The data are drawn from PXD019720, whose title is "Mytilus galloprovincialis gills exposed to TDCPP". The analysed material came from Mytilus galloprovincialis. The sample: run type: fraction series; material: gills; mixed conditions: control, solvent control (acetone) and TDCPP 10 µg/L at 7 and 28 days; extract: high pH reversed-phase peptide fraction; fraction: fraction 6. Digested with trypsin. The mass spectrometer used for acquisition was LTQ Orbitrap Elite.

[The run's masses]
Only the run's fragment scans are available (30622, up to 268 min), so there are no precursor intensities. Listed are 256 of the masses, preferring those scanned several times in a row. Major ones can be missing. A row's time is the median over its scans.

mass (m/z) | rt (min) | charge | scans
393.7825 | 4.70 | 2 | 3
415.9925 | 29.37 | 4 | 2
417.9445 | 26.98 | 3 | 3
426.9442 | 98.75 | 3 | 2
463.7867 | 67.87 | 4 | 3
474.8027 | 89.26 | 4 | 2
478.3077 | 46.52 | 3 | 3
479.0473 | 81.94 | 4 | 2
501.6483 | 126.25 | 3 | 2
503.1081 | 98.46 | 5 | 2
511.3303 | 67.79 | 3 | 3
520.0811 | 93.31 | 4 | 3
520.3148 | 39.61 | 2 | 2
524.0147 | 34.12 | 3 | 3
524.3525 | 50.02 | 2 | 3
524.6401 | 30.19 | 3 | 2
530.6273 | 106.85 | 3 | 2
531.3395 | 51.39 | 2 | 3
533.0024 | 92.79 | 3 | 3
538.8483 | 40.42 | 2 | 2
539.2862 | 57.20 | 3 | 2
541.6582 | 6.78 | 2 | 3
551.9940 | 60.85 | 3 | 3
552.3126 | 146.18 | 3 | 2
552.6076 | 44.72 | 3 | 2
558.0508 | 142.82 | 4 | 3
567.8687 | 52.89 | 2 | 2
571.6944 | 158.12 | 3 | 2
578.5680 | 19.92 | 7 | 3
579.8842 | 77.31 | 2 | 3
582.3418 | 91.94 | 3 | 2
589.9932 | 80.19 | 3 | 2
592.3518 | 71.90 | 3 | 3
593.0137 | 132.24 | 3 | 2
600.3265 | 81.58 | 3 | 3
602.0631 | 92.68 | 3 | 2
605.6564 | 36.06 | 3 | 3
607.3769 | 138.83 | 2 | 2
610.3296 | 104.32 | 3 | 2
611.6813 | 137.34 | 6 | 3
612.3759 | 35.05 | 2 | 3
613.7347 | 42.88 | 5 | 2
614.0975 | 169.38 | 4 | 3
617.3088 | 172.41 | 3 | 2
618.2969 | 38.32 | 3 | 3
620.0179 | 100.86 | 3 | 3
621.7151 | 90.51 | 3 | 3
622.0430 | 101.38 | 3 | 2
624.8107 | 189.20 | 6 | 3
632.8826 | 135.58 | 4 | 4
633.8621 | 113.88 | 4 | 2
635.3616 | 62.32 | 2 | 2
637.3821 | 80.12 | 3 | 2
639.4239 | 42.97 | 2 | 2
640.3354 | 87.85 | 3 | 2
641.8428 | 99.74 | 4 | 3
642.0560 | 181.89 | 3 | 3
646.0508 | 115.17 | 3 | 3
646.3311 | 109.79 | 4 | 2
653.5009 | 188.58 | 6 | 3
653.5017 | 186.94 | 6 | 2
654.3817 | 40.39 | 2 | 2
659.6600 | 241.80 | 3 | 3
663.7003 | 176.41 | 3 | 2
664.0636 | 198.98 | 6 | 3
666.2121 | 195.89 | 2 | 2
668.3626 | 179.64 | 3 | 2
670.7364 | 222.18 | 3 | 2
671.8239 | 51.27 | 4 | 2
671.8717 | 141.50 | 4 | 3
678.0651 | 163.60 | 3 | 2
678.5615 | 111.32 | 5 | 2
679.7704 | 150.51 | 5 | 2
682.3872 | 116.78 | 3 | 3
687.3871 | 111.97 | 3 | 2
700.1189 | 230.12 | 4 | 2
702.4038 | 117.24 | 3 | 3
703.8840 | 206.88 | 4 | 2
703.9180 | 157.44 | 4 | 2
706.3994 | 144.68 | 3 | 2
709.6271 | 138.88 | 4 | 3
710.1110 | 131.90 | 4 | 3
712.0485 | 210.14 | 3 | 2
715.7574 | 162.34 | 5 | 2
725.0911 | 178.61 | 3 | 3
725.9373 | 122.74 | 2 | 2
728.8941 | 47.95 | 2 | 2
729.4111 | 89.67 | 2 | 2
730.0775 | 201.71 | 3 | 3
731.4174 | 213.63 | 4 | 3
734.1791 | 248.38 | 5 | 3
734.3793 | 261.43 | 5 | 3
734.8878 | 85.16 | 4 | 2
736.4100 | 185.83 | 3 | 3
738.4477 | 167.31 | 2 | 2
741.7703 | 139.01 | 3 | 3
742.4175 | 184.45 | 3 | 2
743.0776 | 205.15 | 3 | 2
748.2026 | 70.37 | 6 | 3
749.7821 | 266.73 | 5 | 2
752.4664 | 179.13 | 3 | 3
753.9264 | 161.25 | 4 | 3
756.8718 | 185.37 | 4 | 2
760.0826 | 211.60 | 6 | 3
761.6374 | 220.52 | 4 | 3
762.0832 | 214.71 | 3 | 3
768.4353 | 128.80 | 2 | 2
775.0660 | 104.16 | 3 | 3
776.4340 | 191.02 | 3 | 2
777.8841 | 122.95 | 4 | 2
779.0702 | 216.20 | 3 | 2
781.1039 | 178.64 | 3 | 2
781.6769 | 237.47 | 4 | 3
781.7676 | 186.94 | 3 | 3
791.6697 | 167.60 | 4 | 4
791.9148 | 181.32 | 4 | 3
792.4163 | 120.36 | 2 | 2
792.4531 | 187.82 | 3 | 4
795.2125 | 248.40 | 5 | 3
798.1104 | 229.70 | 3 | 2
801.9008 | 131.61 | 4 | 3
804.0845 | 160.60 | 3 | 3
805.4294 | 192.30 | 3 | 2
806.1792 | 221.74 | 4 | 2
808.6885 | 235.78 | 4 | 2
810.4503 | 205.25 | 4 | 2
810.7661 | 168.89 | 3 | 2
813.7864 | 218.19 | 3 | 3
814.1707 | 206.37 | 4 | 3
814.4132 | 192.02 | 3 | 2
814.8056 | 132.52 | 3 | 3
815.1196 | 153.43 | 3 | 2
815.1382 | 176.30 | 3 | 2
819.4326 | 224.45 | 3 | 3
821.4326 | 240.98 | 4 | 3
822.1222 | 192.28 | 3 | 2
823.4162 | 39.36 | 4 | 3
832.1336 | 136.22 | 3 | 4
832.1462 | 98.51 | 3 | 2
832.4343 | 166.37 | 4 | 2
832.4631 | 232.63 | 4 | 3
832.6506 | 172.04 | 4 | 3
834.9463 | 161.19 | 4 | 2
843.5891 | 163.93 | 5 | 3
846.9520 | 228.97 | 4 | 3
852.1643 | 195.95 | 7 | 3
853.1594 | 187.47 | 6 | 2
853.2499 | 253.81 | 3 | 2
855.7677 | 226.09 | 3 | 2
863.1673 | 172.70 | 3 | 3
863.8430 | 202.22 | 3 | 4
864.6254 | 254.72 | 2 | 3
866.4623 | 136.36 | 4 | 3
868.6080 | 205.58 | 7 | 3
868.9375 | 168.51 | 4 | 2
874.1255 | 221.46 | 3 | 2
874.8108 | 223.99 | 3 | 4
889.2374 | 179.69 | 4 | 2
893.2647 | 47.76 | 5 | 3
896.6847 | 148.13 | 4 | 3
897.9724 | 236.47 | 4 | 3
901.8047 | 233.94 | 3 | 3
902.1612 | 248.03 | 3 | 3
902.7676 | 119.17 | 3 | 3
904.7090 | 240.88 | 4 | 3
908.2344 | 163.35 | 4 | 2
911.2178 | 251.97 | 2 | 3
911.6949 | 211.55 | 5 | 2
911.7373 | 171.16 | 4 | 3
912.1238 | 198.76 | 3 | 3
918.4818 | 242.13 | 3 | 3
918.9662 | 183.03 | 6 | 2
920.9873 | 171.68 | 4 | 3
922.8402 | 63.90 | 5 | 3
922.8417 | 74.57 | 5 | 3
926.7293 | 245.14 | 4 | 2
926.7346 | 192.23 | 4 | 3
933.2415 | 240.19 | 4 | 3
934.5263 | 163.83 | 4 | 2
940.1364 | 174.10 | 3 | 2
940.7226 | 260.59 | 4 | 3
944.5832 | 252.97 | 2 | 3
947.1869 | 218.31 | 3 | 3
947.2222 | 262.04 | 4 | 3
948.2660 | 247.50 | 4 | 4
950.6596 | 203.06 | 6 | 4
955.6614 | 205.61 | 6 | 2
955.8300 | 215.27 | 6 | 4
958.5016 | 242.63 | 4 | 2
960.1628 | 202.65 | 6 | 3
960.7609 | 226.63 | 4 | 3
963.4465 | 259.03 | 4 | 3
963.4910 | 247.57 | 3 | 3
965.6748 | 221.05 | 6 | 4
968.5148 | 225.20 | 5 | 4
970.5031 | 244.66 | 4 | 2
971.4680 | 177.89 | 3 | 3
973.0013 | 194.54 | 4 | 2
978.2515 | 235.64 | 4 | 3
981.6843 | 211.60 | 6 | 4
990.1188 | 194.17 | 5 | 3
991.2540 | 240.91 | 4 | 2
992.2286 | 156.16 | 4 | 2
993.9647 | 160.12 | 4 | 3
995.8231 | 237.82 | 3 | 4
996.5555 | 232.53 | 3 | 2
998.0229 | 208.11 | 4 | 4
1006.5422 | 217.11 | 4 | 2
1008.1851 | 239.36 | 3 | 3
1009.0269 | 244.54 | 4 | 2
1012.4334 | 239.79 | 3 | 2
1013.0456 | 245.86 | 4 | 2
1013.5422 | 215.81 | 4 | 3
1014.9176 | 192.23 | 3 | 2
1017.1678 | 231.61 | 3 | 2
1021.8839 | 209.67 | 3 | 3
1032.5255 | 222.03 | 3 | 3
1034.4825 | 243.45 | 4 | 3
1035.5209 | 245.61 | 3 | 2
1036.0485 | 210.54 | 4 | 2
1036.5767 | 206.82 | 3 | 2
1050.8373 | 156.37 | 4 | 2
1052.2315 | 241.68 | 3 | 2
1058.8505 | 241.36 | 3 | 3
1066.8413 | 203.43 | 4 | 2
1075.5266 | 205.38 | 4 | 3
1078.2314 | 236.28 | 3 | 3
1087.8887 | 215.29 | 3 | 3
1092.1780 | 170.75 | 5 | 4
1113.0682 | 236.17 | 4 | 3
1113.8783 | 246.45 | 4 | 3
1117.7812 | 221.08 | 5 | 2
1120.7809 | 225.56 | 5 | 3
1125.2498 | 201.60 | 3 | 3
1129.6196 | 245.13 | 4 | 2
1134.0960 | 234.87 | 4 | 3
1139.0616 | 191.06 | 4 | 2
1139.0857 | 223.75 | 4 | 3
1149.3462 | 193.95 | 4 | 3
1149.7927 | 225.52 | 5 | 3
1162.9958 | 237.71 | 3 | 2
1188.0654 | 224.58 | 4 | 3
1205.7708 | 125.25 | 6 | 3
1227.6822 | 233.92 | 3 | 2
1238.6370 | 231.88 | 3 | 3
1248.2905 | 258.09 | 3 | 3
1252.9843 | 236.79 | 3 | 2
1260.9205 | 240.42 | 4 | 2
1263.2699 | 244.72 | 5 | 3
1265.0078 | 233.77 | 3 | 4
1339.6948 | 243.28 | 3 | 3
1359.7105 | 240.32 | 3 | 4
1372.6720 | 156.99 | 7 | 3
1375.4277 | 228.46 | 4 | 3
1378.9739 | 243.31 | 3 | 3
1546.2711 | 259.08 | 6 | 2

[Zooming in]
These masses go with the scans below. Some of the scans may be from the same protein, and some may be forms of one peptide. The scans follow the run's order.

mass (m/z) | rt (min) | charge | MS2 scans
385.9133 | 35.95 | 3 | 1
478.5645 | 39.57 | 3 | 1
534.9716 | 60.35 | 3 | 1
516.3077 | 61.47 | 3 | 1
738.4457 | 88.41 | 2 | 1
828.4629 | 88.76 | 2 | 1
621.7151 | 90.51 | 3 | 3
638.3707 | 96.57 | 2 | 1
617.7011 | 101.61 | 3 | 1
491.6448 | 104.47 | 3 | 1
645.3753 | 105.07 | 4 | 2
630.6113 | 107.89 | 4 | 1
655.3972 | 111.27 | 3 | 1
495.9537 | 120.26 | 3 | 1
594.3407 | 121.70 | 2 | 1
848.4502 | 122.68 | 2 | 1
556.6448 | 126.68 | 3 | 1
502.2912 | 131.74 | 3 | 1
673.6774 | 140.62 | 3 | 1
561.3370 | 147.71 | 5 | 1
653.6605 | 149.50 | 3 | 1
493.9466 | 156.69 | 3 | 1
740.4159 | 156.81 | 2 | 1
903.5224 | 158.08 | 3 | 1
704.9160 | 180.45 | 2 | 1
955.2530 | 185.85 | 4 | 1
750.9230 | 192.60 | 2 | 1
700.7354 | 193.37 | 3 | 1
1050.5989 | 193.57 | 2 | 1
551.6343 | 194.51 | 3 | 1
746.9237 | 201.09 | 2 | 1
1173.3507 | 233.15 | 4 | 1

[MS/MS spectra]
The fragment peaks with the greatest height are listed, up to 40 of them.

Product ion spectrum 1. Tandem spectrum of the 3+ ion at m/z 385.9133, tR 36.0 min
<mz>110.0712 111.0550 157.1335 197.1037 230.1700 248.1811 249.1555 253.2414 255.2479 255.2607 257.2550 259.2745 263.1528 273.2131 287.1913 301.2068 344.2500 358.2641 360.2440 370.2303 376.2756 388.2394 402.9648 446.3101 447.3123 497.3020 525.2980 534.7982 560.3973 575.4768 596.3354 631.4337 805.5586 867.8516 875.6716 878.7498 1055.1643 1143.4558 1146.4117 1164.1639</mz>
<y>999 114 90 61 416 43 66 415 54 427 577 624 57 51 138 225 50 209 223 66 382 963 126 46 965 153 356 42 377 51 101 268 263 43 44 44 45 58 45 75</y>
Possible peptides:
1. (+229.16)-ASHALAK(+229.16) | 99%
Ion assignments: 110.07 -> imm H, 230.17 -> tag ion, 263.15 -> b(3)++, 273.21 -> a(1)+, 301.21 -> b(1)+, 358.26 -> y(1)-H2O+, 360.24 -> a(2)+, 370.23 -> b(2)-H2O+, 376.28 -> y(1)+, 388.24 -> b(2)+, 447.31 -> y(2)+, 497.30 -> a(3)+, 525.30 -> b(3)+, 560.40 -> y(3)+, 596.34 -> b(4)+, 631.43 -> y(4)+

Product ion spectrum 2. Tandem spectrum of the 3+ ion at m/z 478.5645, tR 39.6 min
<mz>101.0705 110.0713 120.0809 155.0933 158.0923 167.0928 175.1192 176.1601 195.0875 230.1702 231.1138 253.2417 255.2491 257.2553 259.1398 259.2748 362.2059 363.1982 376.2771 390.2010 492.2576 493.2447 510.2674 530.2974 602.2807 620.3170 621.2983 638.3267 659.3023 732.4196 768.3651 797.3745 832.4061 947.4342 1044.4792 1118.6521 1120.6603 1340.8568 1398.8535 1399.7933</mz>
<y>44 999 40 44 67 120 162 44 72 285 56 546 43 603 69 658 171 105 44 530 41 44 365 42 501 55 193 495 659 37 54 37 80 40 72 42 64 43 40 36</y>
Possible peptides:
1. (+229.16)-C(+57.02)PDGHQFSTR | 99%
Ion assignments: 101.07 -> imm Q, 110.07 -> imm H, 120.08 -> imm F, 158.09 -> y(1)-NH3+, 167.09 -> GH-CO internal, 175.12 -> y(1)+, 195.09 -> GH internal, 230.17 -> tag ion, 259.14 -> y(2)-NH3+, 362.21 -> a(1)+, 363.20 -> y(3)+, 390.20 -> b(1)+, 492.26 -> y(4)-H2O+, 493.24 -> y(4)-NH3+, 510.27 -> y(4)+, 602.28 -> b(3)+, 620.32 -> y(5)-H2O+, 621.30 -> y(5)-NH3+, 638.33 -> y(5)+, 659.30 -> b(4)+, 832.41 -> y(7)+, 947.43 -> y(8)+, 1044.48 -> y(9)+

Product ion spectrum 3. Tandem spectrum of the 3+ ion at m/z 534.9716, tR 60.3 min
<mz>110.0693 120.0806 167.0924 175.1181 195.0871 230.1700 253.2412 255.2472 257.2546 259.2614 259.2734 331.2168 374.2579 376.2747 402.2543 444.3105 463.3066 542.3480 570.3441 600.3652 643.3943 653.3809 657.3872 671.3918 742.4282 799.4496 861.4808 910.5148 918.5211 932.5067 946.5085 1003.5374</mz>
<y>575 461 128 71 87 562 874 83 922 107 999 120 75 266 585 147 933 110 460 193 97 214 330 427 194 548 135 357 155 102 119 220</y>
Possible peptides:
1. (+229.16)-TAPATAGFGHSK(+229.16) | 99%
Ion assignments: 110.07 -> imm H, 120.08 -> imm F, 167.09 -> GH-CO internal, 195.09 -> GH internal, 230.17 -> tag ion, 331.22 -> b(1)+, 374.26 -> a(2)+, 376.27 -> y(1)+, 402.25 -> b(2)+, 463.31 -> y(2)+, 542.35 -> a(4)+, 570.34 -> b(4)+, 600.37 -> y(3)+, 643.39 -> a(5)+, 653.38 -> b(5)-H2O+, 657.39 -> y(4)+, 671.39 -> b(5)+, 742.43 -> b(6)+, 799.45 -> b(7)+, 861.48 -> y(6)+, 918.52 -> a(8)+, 932.51 -> y(7)+, 946.51 -> b(8)+, 1003.54 -> b(9)+

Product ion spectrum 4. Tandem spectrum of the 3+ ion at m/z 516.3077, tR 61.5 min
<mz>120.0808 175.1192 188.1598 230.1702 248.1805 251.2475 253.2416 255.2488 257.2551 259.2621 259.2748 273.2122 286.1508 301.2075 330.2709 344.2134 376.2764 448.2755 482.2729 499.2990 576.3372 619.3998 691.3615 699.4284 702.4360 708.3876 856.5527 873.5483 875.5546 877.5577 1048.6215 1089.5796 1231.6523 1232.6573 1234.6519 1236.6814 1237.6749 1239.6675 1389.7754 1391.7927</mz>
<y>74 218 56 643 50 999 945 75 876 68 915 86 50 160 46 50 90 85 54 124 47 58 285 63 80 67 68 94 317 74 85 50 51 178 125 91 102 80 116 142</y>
Possible peptides:
1. (+229.16)-AFQDK(+229.16)PVQR | 99%
Ion assignments: 120.08 -> imm F, 175.12 -> y(1)+, 230.17 -> tag ion, 273.21 -> a(1)+, 286.15 -> y(2)-NH3+, 301.21 -> b(1)+, 448.28 -> b(2)+, 482.27 -> y(4)-NH3+, 499.30 -> y(4)+, 576.34 -> b(3)+, 691.36 -> b(4)+, 856.55 -> y(5)+, 1048.62 -> b(5)+

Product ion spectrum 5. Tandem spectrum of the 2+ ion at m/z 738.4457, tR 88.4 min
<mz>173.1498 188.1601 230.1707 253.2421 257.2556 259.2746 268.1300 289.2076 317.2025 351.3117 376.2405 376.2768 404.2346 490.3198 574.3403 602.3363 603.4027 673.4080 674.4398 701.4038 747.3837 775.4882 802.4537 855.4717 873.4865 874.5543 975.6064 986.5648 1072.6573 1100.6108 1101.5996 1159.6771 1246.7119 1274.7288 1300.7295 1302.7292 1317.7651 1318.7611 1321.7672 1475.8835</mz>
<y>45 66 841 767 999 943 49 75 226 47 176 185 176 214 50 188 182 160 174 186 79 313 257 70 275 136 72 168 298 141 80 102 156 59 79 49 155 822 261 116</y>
Possible peptides:
1. (+229.16)-SSPTVTALNK(+229.16) | 99%
Ion assignments: 230.17 -> tag ion, 289.21 -> a(1)+, 317.20 -> b(1)+, 376.24 -> a(2)+, 376.28 -> y(1)+, 404.23 -> b(2)+, 490.32 -> y(2)+, 574.34 -> a(4)+, 602.34 -> b(4)+, 603.40 -> y(3)+, 673.41 -> a(5)+, 674.44 -> y(4)+, 701.40 -> b(5)+, 775.49 -> y(5)+, 802.45 -> b(6)+, 855.47 -> b(7)-H2O+, 873.49 -> b(7)+, 874.55 -> y(6)+, 975.61 -> y(7)+, 986.56 -> b(8)+, 1072.66 -> y(8)+, 1100.61 -> b(9)+, 1159.68 -> y(9)+, 1475.88 -> p+

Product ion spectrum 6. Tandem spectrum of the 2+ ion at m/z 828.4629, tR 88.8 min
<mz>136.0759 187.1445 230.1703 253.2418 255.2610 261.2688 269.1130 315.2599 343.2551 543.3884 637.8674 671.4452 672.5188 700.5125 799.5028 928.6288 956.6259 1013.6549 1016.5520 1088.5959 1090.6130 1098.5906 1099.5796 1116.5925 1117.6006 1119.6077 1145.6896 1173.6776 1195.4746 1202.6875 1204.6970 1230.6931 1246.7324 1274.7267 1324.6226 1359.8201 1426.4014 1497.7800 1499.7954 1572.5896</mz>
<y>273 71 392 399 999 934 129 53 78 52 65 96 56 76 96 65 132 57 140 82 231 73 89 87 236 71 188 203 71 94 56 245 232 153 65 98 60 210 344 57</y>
Possible peptides:
1. (+229.16)-IK(+229.16)QQGC(+57.02)TIYS | 99%
Ion assignments: 136.08 -> imm Y, 230.17 -> tag ion, 269.11 -> y(2)+, 315.26 -> a(1)+, 343.26 -> b(1)+, 637.87 -> b(7)++, 672.52 -> a(2)+, 700.51 -> b(2)+, 928.63 -> a(4)+, 956.63 -> b(4)+, 1013.65 -> b(5)+, 1145.69 -> a(6)+, 1173.68 -> b(6)+, 1246.73 -> a(7)+, 1274.73 -> b(7)+

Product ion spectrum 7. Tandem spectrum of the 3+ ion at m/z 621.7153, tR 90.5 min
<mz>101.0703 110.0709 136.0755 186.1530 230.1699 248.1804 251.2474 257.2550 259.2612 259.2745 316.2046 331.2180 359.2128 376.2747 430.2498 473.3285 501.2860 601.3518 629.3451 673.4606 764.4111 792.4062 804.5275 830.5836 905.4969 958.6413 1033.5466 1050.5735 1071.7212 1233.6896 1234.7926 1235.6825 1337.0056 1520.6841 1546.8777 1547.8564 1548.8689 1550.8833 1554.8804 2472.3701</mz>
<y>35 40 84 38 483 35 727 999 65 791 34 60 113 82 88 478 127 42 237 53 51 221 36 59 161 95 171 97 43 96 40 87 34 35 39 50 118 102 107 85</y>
Possible peptides:
1. (+229.16)-EAAQYLQK(+229.16)PK(+229.16) | 99%
Ion assignments: 101.07 -> imm Q, 136.08 -> imm Y, 230.17 -> tag ion, 331.22 -> a(1)+, 359.21 -> b(1)+, 376.27 -> y(1)+, 430.25 -> b(2)+, 473.33 -> y(2)+, 501.29 -> b(3)+, 601.35 -> a(4)+, 629.35 -> b(4)+, 764.41 -> a(5)+, 792.41 -> b(5)+, 830.58 -> y(3)+, 905.50 -> b(6)+, 958.64 -> y(4)+, 1033.55 -> b(7)+, 1071.72 -> y(5)+, 1234.79 -> y(6)+

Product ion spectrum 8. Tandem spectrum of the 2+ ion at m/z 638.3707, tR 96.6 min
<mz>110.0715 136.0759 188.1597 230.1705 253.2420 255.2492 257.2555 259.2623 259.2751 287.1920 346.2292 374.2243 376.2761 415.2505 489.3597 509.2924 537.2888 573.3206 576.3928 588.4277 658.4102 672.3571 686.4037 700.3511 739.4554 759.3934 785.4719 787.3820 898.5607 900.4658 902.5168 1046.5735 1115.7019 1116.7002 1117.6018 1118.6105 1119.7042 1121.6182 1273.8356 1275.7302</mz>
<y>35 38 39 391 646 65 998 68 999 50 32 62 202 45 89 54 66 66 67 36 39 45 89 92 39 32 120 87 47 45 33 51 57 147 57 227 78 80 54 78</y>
Possible peptides:
1. (+229.16)-GSYYSLK(+229.16) | 99%
Ion assignments: 136.08 -> imm Y, 230.17 -> tag ion, 287.19 -> b(1)+, 346.23 -> a(2)+, 374.22 -> b(2)+, 376.28 -> y(1)+, 489.36 -> y(2)+, 509.29 -> a(3)+, 537.29 -> b(3)+, 576.39 -> y(3)+, 672.36 -> a(4)+, 700.35 -> b(4)+, 739.46 -> y(4)+, 759.39 -> a(5)+, 787.38 -> b(5)+, 900.47 -> b(6)+, 902.52 -> y(5)+, 1275.73 -> p+

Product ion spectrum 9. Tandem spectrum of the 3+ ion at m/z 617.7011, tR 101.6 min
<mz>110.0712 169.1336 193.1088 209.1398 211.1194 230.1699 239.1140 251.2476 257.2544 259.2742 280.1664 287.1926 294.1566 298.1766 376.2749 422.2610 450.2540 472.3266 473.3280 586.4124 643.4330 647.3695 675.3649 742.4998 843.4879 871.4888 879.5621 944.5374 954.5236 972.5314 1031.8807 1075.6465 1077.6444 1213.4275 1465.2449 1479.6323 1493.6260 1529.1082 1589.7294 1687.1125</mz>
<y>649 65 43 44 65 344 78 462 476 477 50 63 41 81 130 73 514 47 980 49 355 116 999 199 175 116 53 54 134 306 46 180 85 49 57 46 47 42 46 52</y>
Possible peptides:
1. (+229.16)-GYPQPVTHVGIPK(+229.16) | 99%
Ion assignments: 110.07 -> imm H, 211.12 -> TH-CO internal, 230.17 -> tag ion, 239.11 -> TH internal, 280.17 -> PVT-H2O internal, 287.19 -> b(1)+, 294.16 -> HVG internal, 298.18 -> PVT internal, 376.27 -> y(1)+, 422.26 -> a(2)+, 450.25 -> b(2)+, 473.33 -> y(2)+, 586.41 -> y(3)+, 643.43 -> y(4)+, 647.37 -> a(4)+, 675.36 -> b(4)+, 742.50 -> y(5)+, 843.49 -> a(6)+, 871.49 -> b(6)+, 879.56 -> y(6)+, 944.54 -> a(7)+, 954.52 -> b(7)-H2O+, 972.53 -> b(7)+

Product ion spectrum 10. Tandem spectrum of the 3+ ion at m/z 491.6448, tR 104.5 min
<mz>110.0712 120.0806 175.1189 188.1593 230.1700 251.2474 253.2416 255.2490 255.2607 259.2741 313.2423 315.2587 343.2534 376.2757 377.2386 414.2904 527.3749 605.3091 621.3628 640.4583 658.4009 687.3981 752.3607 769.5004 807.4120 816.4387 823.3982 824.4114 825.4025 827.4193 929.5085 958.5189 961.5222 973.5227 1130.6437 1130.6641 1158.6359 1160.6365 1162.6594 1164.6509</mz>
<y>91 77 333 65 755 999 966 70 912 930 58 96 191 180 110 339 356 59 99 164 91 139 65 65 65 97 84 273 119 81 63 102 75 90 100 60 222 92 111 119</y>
Possible peptides:
1. (+229.16)-IALLEGDRK(+229.16) | 99%
Ion assignments: 230.17 -> tag ion, 315.26 -> a(1)+, 343.25 -> b(1)+, 376.28 -> y(1)+, 414.29 -> b(2)+, 527.37 -> b(3)+, 640.46 -> b(4)+, 687.40 -> y(4)-NH3+, 769.50 -> b(5)+, 816.44 -> y(5)-NH3+, 1130.66 -> y(8)+

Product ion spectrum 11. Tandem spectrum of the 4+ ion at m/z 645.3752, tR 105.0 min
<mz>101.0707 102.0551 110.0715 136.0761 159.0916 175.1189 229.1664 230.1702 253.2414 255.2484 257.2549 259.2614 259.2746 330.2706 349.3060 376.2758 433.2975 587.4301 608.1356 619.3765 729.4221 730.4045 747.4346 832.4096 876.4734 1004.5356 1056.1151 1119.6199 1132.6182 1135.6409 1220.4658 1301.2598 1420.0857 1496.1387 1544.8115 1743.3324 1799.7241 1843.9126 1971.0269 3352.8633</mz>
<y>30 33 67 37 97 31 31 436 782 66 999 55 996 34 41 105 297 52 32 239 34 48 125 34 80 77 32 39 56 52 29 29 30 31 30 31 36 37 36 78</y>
Possible peptides:
1. (+229.16)-K(+229.16)WESEK(+229.16)VQEQWGK(+229.16) | 99%
Ion assignments: 101.07 -> imm Q, 102.06 -> imm E, 159.09 -> imm W, 230.17 -> tag ion, 376.28 -> y(1)+, 433.30 -> y(2)+, 587.43 -> b(1)+, 619.38 -> y(3)+, 729.42 -> y(4)-H2O+, 730.40 -> y(4)-NH3+, 747.43 -> y(4)+, 876.47 -> y(5)+, 1004.54 -> y(6)+

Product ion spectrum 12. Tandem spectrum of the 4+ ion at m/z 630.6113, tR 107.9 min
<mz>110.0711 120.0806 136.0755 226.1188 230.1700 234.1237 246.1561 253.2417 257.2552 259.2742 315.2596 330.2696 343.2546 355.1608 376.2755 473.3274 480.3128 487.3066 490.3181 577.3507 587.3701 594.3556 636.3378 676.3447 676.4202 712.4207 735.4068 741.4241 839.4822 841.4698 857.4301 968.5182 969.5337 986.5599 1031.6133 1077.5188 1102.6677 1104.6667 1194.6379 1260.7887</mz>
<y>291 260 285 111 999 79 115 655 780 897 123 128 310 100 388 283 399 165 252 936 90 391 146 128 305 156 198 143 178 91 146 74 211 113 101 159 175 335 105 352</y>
Possible peptides:
1. (+229.16)-IHNFVEK(+229.16)PQEYVSNK(+229.16) | 99%
Ion assignments: 110.07 -> imm H, 120.08 -> imm F, 136.08 -> imm Y, 226.12 -> PQ internal, 230.17 -> tag ion, 315.26 -> a(1)+, 343.25 -> b(1)+, 355.16 -> PQE internal, 376.28 -> y(1)+, 480.31 -> b(2)+, 487.31 -> EK(+229.16) internal, 490.32 -> y(2)+, 577.35 -> y(3)+, 594.36 -> b(3)+, 676.42 -> y(4)+, 712.42 -> b(8)++, 741.42 -> b(4)+, 839.48 -> y(5)+, 968.52 -> y(6)+, 969.53 -> b(6)+

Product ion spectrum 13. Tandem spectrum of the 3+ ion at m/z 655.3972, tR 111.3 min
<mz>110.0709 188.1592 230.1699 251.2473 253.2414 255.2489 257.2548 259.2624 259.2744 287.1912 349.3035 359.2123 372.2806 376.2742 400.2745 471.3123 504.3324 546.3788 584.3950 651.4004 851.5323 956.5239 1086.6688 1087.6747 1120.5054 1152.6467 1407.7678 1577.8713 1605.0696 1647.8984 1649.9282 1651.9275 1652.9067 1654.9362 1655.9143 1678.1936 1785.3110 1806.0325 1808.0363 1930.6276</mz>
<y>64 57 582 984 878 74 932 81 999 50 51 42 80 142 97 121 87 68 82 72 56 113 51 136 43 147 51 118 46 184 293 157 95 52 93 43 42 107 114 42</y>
Possible peptides:
1. (+229.16)-GIALQEDK(+229.16)FQK(+229.16) | 90%
Ion assignments: 230.17 -> tag ion, 287.19 -> b(1)+, 372.28 -> a(2)+, 376.27 -> y(1)+, 400.27 -> b(2)+, 471.31 -> b(3)+, 504.33 -> y(2)+, 584.40 -> b(4)+, 651.40 -> y(3)+, 956.52 -> b(7)+

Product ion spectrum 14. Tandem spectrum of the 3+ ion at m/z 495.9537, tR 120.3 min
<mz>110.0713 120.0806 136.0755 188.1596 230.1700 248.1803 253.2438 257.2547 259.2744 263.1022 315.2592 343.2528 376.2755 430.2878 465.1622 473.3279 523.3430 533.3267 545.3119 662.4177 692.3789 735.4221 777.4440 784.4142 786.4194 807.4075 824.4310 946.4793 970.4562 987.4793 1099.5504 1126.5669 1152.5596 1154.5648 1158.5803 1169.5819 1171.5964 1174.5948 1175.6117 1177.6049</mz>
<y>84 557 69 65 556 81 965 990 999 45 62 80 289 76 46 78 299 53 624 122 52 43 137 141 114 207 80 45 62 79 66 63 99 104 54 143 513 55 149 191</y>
Possible peptides:
1. (+229.16)-LSDFDRFK(+229.16) | 99%
Ion assignments: 120.08 -> imm F, 230.17 -> tag ion, 315.26 -> a(1)+, 343.25 -> b(1)+, 376.28 -> y(1)+, 430.29 -> b(2)+, 465.16 -> SDFD internal, 523.34 -> y(2)+, 545.31 -> b(3)+, 662.42 -> y(3)-NH3+, 692.38 -> b(4)+, 777.44 -> y(4)-NH3+, 807.41 -> b(5)+, 946.48 -> b(6)-NH3+, 1126.57 -> y(7)-NH3+

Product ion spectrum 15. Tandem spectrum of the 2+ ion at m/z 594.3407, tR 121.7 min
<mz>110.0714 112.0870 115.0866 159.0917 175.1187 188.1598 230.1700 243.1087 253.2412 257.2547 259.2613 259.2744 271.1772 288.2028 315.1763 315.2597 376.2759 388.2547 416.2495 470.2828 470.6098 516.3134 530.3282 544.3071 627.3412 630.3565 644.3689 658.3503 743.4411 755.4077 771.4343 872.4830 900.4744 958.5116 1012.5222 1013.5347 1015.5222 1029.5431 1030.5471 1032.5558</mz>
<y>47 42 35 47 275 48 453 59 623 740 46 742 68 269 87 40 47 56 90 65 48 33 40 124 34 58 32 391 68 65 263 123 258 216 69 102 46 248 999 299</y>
Possible peptides:
1. (+229.16)-WQNLELR | 99%
Ion assignments: 112.09 -> imm R-NH3, 159.09 -> imm W, 175.12 -> y(1)+, 230.17 -> tag ion, 271.18 -> y(2)-NH3+, 288.20 -> y(2)+, 388.25 -> a(1)+, 416.25 -> b(1)+, 516.31 -> a(2)+, 530.33 -> y(4)+, 544.31 -> b(2)+, 627.34 -> y(5)-NH3+, 630.36 -> a(3)+, 644.37 -> y(5)+, 658.35 -> b(3)+, 743.44 -> a(4)+, 755.41 -> y(6)-NH3+, 771.43 -> b(4)+, 872.48 -> a(5)+, 900.47 -> b(5)+

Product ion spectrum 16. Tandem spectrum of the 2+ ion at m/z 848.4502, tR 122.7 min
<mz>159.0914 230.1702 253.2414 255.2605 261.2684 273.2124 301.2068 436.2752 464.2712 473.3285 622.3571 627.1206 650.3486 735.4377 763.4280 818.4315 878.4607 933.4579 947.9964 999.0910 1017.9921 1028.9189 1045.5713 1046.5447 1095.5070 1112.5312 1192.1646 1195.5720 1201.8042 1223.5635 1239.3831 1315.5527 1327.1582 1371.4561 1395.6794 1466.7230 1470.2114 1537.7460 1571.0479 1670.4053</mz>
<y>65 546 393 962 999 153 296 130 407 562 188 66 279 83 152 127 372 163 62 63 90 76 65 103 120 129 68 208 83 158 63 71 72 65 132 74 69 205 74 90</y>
Possible peptides:
1. (+229.16)-AYWIDC(+57.02)GQPK(+229.16) | 99%
Ion assignments: 159.09 -> imm W, 230.17 -> tag ion, 273.21 -> a(1)+, 301.21 -> b(1)+, 436.28 -> a(2)+, 464.27 -> b(2)+, 473.33 -> y(2)+, 622.36 -> a(3)+, 650.35 -> b(3)+, 735.44 -> a(4)+, 763.43 -> b(4)+, 818.43 -> y(5)+, 878.46 -> b(5)+, 933.46 -> y(6)+, 1046.54 -> y(7)+, 1095.51 -> b(7)+, 1195.57 -> a(8)+, 1223.56 -> b(8)+, 1395.68 -> y(9)+

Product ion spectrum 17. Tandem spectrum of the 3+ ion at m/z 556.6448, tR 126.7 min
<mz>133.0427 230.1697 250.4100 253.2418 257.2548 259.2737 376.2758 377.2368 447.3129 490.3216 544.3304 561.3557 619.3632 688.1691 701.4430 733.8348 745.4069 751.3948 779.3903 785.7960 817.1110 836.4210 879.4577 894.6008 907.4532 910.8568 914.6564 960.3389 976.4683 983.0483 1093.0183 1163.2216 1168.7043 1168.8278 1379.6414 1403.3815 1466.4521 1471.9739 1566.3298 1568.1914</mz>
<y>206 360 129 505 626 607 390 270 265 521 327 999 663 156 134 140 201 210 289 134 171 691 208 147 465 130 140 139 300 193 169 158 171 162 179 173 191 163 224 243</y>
Possible peptides:
1. (+229.16)-FLEC(+57.02)GASLNAK(+229.16) | 99%
Ion assignments: 133.04 -> imm C(cam), 230.17 -> tag ion, 376.28 -> y(1)+, 377.24 -> b(1)+, 447.31 -> y(2)+, 490.32 -> b(2)+, 544.33 -> y(3)-NH3+, 561.36 -> y(3)+, 619.36 -> b(3)+, 751.39 -> a(4)+, 779.39 -> b(4)+, 836.42 -> b(5)+, 879.46 -> a(6)+, 907.45 -> b(6)+, 976.47 -> b(7)-H2O+

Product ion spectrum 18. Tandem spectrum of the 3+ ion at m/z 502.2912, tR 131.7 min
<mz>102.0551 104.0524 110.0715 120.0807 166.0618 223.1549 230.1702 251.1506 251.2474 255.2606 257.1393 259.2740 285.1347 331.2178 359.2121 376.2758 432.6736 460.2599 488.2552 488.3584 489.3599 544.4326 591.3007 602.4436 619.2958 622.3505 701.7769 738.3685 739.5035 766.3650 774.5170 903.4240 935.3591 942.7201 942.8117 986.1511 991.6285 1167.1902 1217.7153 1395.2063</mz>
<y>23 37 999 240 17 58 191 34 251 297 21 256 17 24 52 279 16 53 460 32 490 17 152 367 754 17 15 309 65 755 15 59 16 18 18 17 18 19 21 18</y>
Possible peptides:
1. (+229.16)-EEMFHLLK(+229.16) | 99%
Ion assignments: 102.06 -> imm E, 104.05 -> imm M, 110.07 -> imm H, 120.08 -> imm F, 223.15 -> HL-CO internal, 230.17 -> tag ion, 251.15 -> HL internal, 257.14 -> FH-CO internal, 285.13 -> FH internal, 331.22 -> a(1)+, 359.21 -> b(1)+, 376.28 -> y(1)+, 460.26 -> a(2)+, 488.26 -> b(2)+, 489.36 -> y(2)+, 591.30 -> a(3)+, 602.44 -> y(3)+, 619.30 -> b(3)+, 738.37 -> a(4)+, 739.50 -> y(4)+, 766.37 -> b(4)+, 903.42 -> b(5)+

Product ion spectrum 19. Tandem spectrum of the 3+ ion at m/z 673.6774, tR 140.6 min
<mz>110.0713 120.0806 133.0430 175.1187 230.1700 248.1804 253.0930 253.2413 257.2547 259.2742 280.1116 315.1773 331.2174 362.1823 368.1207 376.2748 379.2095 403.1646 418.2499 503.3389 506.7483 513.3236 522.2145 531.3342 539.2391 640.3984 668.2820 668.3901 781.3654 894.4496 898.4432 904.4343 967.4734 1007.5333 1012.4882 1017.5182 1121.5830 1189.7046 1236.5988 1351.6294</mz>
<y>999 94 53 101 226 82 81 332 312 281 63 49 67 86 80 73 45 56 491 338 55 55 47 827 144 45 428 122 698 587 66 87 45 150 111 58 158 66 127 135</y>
Possible peptides:
1. (+229.16)-TSIHDDNLLLEC(+57.02)FGR | 99%
Ion assignments: 110.07 -> imm H, 120.08 -> imm F, 133.04 -> imm C(cam), 175.12 -> y(1)+, 230.17 -> tag ion, 253.09 -> HD internal, 331.22 -> b(1)+, 362.18 -> y(3)-NH3+, 368.12 -> HDD internal, 379.21 -> y(3)+, 403.16 -> LEC(+57.02) internal, 418.25 -> b(2)+, 503.34 -> a(3)+, 506.75 -> b(7)++, 513.32 -> b(3)-H2O+, 522.21 -> y(4)-NH3+, 531.33 -> b(3)+, 539.24 -> y(4)+, 640.40 -> a(4)+, 668.28 -> y(5)+, 668.39 -> b(4)+, 781.37 -> y(6)+, 894.45 -> y(7)+, 898.44 -> b(6)+, 1007.53 -> y(8)+, 1012.49 -> b(7)+, 1121.58 -> y(9)+, 1236.60 -> y(10)+, 1351.63 -> y(11)+

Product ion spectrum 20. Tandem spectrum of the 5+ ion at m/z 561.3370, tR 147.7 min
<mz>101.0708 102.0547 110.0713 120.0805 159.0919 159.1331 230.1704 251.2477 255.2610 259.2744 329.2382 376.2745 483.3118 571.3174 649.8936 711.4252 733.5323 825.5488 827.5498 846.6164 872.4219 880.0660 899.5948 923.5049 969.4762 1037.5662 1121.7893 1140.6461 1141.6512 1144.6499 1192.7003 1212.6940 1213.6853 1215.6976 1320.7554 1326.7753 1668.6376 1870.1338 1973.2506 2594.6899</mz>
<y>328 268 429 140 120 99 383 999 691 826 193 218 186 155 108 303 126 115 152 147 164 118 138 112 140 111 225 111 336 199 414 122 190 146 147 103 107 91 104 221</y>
Possible peptides:
1. (+229.16)-K(+229.16)ESFLEQIADEAHLK(+229.16)K(+229.16) | 90%
Ion assignments: 101.07 -> imm Q, 102.05 -> imm E, 110.07 -> imm H, 120.08 -> imm F, 230.17 -> tag ion, 376.27 -> y(1)+, 649.89 -> y(7)++, 733.53 -> y(2)+, 846.62 -> y(3)+, 1192.70 -> b(6)+, 1320.76 -> b(7)+

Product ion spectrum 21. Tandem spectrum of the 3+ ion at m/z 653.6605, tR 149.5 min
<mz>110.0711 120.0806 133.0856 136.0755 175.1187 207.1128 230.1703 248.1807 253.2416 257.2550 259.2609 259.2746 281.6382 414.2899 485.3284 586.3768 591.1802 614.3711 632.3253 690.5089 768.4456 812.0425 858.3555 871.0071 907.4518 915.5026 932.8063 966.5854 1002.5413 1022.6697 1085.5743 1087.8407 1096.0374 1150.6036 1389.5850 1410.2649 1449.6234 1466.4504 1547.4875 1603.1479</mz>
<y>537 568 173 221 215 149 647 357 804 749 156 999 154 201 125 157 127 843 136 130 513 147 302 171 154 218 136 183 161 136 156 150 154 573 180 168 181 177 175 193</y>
Possible peptides:
1. (+229.16)-AIAEPGFSVAYASMC(+57.02)R | 99%
Ion assignments: 120.08 -> imm F, 136.08 -> imm Y, 175.12 -> y(1)+, 230.17 -> tag ion, 414.29 -> b(2)+, 485.33 -> b(3)+, 586.38 -> a(4)+, 614.37 -> b(4)+, 768.45 -> b(6)+, 858.36 -> y(7)+, 915.50 -> b(7)+, 1002.54 -> b(8)+

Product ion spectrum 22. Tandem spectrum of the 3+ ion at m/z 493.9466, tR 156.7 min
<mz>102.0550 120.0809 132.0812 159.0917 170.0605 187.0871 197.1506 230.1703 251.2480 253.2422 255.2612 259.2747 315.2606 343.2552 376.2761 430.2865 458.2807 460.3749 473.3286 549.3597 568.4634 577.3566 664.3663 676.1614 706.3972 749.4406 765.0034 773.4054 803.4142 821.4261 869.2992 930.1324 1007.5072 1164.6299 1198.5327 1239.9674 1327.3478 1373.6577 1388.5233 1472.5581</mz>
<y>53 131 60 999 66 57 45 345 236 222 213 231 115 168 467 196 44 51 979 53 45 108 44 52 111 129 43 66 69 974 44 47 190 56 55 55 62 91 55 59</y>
Possible peptides:
1. (+229.16)-ISFEDWPK(+229.16) | 99%
Ion assignments: 102.06 -> imm E, 120.08 -> imm F, 159.09 -> imm W, 230.17 -> tag ion, 315.26 -> a(1)+, 343.26 -> b(1)+, 376.28 -> y(1)+, 430.29 -> b(2)+, 473.33 -> y(2)+, 549.36 -> a(3)+, 577.36 -> b(3)+, 706.40 -> b(4)+, 803.41 -> b(5)-H2O+, 821.43 -> b(5)+, 1007.51 -> b(6)+

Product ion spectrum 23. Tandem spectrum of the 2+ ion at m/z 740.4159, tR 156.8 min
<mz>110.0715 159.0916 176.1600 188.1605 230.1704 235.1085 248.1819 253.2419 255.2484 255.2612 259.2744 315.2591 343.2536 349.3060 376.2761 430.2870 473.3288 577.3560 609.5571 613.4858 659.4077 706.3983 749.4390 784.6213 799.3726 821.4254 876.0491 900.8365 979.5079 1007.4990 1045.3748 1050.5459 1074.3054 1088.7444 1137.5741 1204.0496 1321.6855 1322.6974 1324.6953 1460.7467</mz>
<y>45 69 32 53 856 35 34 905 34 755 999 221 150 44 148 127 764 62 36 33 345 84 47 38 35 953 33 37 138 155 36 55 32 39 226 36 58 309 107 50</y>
Same neutral mass as scan 22, at another charge and at about the same time. Shared peaks include that scan's b(1)+, b(2)+, b(3)+, b(4)+, b(5)+, b(6)+, y(1)+ and y(2)+.
Possible peptides:
1. (+229.16)-ISFEDWPK(+229.16) | 99%
Ion assignments: 159.09 -> imm W, 230.17 -> tag ion, 235.11 -> SF internal, 315.26 -> a(1)+, 343.25 -> b(1)+, 376.28 -> y(1)+, 430.29 -> b(2)+, 473.33 -> y(2)+, 577.36 -> b(3)+, 659.41 -> y(3)+, 706.40 -> b(4)+, 821.43 -> b(5)+, 979.51 -> a(6)+, 1007.50 -> b(6)+, 1050.55 -> y(6)+, 1137.57 -> y(7)+

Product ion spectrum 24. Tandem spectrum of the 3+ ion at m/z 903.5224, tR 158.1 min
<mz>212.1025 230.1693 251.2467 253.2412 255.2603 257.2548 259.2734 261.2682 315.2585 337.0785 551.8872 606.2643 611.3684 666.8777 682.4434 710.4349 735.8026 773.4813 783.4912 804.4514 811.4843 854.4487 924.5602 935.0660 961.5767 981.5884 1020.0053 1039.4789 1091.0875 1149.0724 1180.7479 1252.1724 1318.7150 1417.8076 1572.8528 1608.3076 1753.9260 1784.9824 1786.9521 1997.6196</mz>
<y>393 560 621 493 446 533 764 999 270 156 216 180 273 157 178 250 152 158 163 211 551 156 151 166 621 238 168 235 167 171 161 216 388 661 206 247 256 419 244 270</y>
Possible peptides:
1. (+229.16)-IGPNVTIGPNVVIEDGVC(+57.02)IK(+229.16)R | 90%
Ion assignments: 230.17 -> tag ion, 315.26 -> a(1)+, 611.37 -> b(4)+, 682.44 -> a(5)+, 710.43 -> b(5)+, 783.49 -> a(6)+, 811.48 -> b(6)+, 924.56 -> b(7)+, 961.58 -> y(6)+, 981.59 -> b(8)+, 1417.81 -> y(10)+, 1784.98 -> y(14)+

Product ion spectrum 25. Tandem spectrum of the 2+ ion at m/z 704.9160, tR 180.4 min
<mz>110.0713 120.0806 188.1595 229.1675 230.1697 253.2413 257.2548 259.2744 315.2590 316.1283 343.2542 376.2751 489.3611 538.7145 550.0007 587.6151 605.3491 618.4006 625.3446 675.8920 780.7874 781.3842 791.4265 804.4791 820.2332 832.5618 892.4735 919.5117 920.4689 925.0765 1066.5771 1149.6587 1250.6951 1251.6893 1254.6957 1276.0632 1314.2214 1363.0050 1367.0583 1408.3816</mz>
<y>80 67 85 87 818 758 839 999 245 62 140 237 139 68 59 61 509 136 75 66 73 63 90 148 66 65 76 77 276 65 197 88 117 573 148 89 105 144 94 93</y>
Possible peptides:
1. (+229.16)-IFDWELK(+229.16) | 99%
Ion assignments: 120.08 -> imm F, 230.17 -> tag ion, 315.26 -> a(1)+, 343.25 -> b(1)+, 376.28 -> y(1)+, 489.36 -> y(2)+, 605.35 -> b(3)+, 618.40 -> y(3)+, 791.43 -> b(4)+, 804.48 -> y(4)+, 892.47 -> a(5)+, 919.51 -> y(5)+, 920.47 -> b(5)+, 1066.58 -> y(6)+

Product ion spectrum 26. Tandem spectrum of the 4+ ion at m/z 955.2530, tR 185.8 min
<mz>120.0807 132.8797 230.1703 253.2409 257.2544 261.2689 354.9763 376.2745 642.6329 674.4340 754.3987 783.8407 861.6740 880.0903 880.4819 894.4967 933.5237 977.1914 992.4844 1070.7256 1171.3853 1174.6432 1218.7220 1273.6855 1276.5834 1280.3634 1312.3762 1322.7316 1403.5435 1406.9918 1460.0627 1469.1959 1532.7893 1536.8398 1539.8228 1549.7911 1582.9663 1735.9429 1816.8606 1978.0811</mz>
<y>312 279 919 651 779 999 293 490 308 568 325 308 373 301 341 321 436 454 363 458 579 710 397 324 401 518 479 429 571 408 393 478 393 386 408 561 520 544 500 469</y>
Possible peptides: no reliable match

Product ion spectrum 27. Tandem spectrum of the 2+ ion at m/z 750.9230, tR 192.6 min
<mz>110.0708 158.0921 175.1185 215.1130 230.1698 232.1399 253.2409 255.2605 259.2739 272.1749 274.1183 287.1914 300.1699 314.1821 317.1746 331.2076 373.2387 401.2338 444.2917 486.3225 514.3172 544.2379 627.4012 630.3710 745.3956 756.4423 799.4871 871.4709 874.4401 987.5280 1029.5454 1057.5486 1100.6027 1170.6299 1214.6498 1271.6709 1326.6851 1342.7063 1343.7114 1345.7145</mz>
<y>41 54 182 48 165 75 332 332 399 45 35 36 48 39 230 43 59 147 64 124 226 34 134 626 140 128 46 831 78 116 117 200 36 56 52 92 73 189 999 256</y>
Possible peptides:
1. (+229.16)-GNILEDWLVGR | 99%
Ion assignments: 158.09 -> y(1)-NH3+, 175.12 -> y(1)+, 215.11 -> y(2)-NH3+, 230.17 -> tag ion, 232.14 -> y(2)+, 272.17 -> WL-CO internal, 287.19 -> b(1)+, 300.17 -> WL internal, 314.18 -> y(3)-NH3+, 331.21 -> y(3)+, 373.24 -> a(2)+, 401.23 -> b(2)+, 444.29 -> y(4)+, 486.32 -> a(3)+, 514.32 -> b(3)+, 544.24 -> LEDW internal, 627.40 -> b(4)+, 630.37 -> y(5)+, 745.40 -> y(6)+, 756.44 -> b(5)+, 871.47 -> b(6)+, 874.44 -> y(7)+, 987.53 -> y(8)+, 1057.55 -> b(7)+, 1100.60 -> y(9)+, 1170.63 -> b(8)+, 1214.65 -> y(10)+

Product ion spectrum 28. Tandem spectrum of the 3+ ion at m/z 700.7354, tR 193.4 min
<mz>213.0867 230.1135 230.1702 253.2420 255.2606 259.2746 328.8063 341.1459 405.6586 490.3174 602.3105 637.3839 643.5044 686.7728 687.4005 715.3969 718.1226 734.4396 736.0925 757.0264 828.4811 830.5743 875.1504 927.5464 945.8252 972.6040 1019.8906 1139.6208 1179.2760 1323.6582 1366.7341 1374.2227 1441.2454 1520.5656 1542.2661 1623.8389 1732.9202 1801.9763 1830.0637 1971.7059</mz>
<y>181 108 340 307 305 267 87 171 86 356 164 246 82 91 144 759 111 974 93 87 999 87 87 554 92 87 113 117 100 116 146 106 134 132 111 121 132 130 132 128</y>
Possible peptides:
1. (+229.16)-WEGLIVPDQVPFNK(+229.16) | 99%
Ion assignments: 213.09 -> PD internal, 230.17 -> tag ion, 341.15 -> PDQ internal, 490.32 -> y(2)+, 602.31 -> b(3)+, 637.38 -> y(3)+, 687.40 -> a(4)+, 715.40 -> b(4)+, 734.44 -> y(4)+, 828.48 -> b(5)+, 927.55 -> b(6)+, 1139.62 -> b(8)+, 1366.73 -> b(10)+

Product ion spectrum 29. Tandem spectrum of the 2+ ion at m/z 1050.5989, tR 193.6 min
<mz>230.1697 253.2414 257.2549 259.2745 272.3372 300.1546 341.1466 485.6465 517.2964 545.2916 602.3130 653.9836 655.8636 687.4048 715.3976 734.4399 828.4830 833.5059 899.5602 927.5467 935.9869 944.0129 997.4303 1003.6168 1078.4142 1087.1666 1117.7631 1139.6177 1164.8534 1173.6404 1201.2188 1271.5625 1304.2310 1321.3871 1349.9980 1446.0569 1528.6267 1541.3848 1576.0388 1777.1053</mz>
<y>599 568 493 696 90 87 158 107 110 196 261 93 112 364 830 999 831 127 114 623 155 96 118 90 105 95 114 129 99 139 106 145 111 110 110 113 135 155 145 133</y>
Same neutral mass as scan 28, at another charge and at about the same time. Shared peaks include that scan's b(3)+, b(4)+, b(5)+, b(6)+, b(8)+ and y(4)+.
Possible peptides:
1. (+229.16)-WEGLIVPDQVPFNK(+229.16) | 99%
Ion assignments: 230.17 -> tag ion, 300.15 -> EGL internal, 341.15 -> PDQ internal, 517.30 -> a(2)+, 545.29 -> b(2)+, 602.31 -> b(3)+, 687.40 -> a(4)+, 715.40 -> b(4)+, 734.44 -> y(4)+, 828.48 -> b(5)+, 833.51 -> y(5)+, 899.56 -> a(6)+, 927.55 -> b(6)+, 1139.62 -> b(8)+, 1173.64 -> y(8)+

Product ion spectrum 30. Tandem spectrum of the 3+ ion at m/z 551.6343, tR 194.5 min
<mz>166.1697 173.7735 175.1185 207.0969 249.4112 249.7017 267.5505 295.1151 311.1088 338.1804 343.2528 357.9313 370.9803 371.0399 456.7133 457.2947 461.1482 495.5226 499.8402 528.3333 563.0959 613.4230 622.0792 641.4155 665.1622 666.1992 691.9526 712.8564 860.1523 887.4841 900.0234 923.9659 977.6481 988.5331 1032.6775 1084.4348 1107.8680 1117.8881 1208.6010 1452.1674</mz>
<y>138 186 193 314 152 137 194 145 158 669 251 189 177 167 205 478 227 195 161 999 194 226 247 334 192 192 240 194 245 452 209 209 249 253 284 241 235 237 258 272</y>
Possible peptides:
1. (+229.16)-INAIMDTLVDYR | 99%
Ion assignments: 175.12 -> y(1)+, 338.18 -> y(2)+, 343.25 -> b(1)+, 457.29 -> b(2)+, 528.33 -> b(3)+, 613.42 -> a(4)+, 641.42 -> b(4)+, 887.48 -> b(6)+, 988.53 -> b(7)+

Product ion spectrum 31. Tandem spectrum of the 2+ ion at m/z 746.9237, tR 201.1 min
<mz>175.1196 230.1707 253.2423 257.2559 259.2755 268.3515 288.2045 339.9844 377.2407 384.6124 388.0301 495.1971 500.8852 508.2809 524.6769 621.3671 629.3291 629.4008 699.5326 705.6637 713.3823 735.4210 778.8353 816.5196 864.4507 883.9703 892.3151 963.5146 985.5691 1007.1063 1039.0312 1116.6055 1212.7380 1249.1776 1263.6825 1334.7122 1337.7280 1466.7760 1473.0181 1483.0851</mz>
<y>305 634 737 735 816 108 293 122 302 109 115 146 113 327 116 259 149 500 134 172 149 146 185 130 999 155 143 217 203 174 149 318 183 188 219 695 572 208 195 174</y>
Possible peptides:
1. (+229.16)-FMLQDVLELR | 99%
Ion assignments: 175.12 -> y(1)+, 230.17 -> tag ion, 288.20 -> y(2)+, 377.24 -> b(1)+, 508.28 -> b(2)+, 621.37 -> b(3)+, 629.40 -> y(5)+, 864.45 -> b(5)+, 963.51 -> b(6)+, 985.57 -> y(8)+, 1116.61 -> y(9)+

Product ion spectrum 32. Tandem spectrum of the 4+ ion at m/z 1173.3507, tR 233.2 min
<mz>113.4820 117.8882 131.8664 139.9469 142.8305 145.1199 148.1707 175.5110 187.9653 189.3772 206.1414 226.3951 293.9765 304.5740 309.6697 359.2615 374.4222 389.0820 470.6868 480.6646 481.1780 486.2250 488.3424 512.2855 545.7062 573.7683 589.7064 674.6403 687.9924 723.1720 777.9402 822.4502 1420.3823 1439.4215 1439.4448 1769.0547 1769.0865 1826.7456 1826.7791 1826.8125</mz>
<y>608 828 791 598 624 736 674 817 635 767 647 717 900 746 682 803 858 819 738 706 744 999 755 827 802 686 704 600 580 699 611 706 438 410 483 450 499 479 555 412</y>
Possible peptides: unassigned

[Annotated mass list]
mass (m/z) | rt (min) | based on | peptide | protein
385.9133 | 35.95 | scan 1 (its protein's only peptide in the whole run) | (+229.16)-ASHALAK(+229.16) | Uncharacterized protein (A0A8B6DKH9) (rests on one peptide)
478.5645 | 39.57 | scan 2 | (+229.16)-C(+57.02)PDGHQFSTR | Fibulin-1 (A0A8B6GX54)
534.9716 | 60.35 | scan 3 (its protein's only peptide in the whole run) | (+229.16)-TAPATAGFGHSK(+229.16) | Tyrosine-protein kinase (A0A8B6GTZ4) (rests on one peptide)
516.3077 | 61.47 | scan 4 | (+229.16)-AFQDK(+229.16)PVQR | ODAD1 central coiled coil region domain-containing protein (A0A8B6CX54)
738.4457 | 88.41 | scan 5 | (+229.16)-SSPTVTALNK(+229.16) | Cytosolic Fe-S cluster assembly factor NUBP2 homolog (A0A8B6G1H5)
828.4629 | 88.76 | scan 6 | (+229.16)-IK(+229.16)QQGC(+57.02)TIYS | lysozyme (A0A8B6D5E9)
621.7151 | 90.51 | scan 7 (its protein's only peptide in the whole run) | (+229.16)-EAAQYLQK(+229.16)PK(+229.16) | Kindlin 2 (A0A8B6HSW4) (rests on one peptide)
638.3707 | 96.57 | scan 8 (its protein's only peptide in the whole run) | (+229.16)-GSYYSLK(+229.16) | FREP5 (rests on one peptide)
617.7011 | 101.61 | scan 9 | (+229.16)-GYPQPVTHVGIPK(+229.16) | MYCBP-associated protein (A0A8B6BIY8)
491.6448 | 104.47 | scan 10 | (+229.16)-IALLEGDRK(+229.16) | ODAD1 central coiled coil region domain-containing protein (A0A8B6CX54)
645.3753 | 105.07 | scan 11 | (+229.16)-K(+229.16)WESEK(+229.16)VQEQWGK(+229.16) | Large ribosomal subunit protein eL14 (A0A8B6G756)
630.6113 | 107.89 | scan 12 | (+229.16)-IHNFVEK(+229.16)PQEYVSNK(+229.16) | mannose-1-phosphate guanylyltransferase (A0A8B6H1F3)
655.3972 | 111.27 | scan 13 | (+229.16)-GIALQEDK(+229.16)FQK(+229.16) | MYCBP-associated protein (A0A8B6BIY8)
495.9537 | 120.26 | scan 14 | (+229.16)-LSDFDRFK(+229.16) | Large ribosomal subunit protein eL14 (A0A8B6G756)
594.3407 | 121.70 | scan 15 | (+229.16)-WQNLELR | CUB domain-containing protein (A0A8B6EFL6)
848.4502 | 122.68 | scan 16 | (+229.16)-AYWIDC(+57.02)GQPK(+229.16) | lysozyme (A0A8B6D5E9)
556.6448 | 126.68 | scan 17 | (+229.16)-FLEC(+57.02)GASLNAK(+229.16) | CUB domain-containing protein (A0A8B6EFL6)
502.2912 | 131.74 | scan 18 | (+229.16)-EEMFHLLK(+229.16) | EF-hand domain-containing protein (A0A8B6FT81)
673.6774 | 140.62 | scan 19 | (+229.16)-TSIHDDNLLLEC(+57.02)FGR | EF-hand domain-containing protein (A0A8B6FT81)
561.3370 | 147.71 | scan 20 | (+229.16)-K(+229.16)ESFLEQIADEAHLK(+229.16)K(+229.16) | EF-hand domain-containing protein (A0A8B6FT81)
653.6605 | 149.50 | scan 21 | (+229.16)-AIAEPGFSVAYASMC(+57.02)R | eIF4G (A0A140D2S1)
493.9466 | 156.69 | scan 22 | (+229.16)-ISFEDWPK(+229.16) | Prostaglandin-H2 D-isomerase / glutathione transferase (A0A8B6DIX4)
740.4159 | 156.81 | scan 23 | (+229.16)-ISFEDWPK(+229.16) | Prostaglandin-H2 D-isomerase / glutathione transferase (A0A8B6DIX4)
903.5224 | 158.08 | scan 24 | (+229.16)-IGPNVTIGPNVVIEDGVC(+57.02)IK(+229.16)R | mannose-1-phosphate guanylyltransferase (A0A8B6H1F3)
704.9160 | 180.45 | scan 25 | (+229.16)-IFDWELK(+229.16) | Fibulin-1 (A0A8B6GX54)
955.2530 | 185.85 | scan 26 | unknown | -
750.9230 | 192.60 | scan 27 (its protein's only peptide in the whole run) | (+229.16)-GNILEDWLVGR | Lamin-B receptor (A0A8B6E3K1) (rests on one peptide)
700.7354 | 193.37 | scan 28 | (+229.16)-WEGLIVPDQVPFNK(+229.16) | E2 ubiquitin-conjugating enzyme (A0A8B6HL49)
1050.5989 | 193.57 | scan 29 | (+229.16)-WEGLIVPDQVPFNK(+229.16) | E2 ubiquitin-conjugating enzyme (A0A8B6HL49)
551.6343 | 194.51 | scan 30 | (+229.16)-INAIMDTLVDYR | Prostaglandin-H2 D-isomerase / glutathione transferase (A0A8B6DIX4)
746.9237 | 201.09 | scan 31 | (+229.16)-FMLQDVLELR | eIF4G (A0A140D2S1)
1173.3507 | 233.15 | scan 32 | unknown | -

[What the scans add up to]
- Scans 2 and 25: 2 peptides of Fibulin-1 (MGAL_10B031799, A0A8B6GX54). These scans cover residues 389-398 and 733-739 of its 814 residues.
- Scans 4 and 10: 2 peptides of ODAD1 central coiled coil region domain-containing protein (MGAL_10B011298, A0A8B6CX54). These scans cover residues 24-32 and 77-85 of its 566 residues.
- Scans 6 and 16: 2 peptides of lysozyme (MGAL_10B079297, A0A8B6D5E9). These scans cover residues 575-584 and 644-653 of its 653 residues.
- Scans 9 and 13: 2 peptides of MYCBP-associated protein (MGAL_10B006969, A0A8B6BIY8). These scans cover residues 302-314 and 546-556 of its 888 residues.
- Scans 11 and 14: 2 peptides of Large ribosomal subunit protein eL14 (MGAL_10B086281, A0A8B6G756). These scans cover residues 89-101 and 117-124 of its 164 residues.
- Scans 12 and 24: 2 peptides of mannose-1-phosphate guanylyltransferase (MGAL_10B004499, A0A8B6H1F3). These scans cover residues 209-223 and 321-341 of its 413 residues.
- Scans 15 and 17: 2 peptides of CUB domain-containing protein (MGAL_10B092198, A0A8B6EFL6). These scans cover residues 537-547 and 594-600 of its 748 residues.
- Scans 18, 19 and 20: 3 peptides of EF-hand domain-containing protein (MGAL_10B062388, A0A8B6FT81). These scans cover residues 125-132, 175-189 and 197-212 of its 212 residues.
- Scans 21 and 31: 2 peptides of eIF4G (A0A140D2S1). These scans cover residues 893-908 and 1064-1073 of its 1672 residues.
- Scans 22, 23 and 30: 2 peptides of Prostaglandin-H2 D-isomerase / glutathione transferase (MGAL_10B073518, A0A8B6DIX4). These scans cover residues 35-42 and 89-100 of its 207 residues.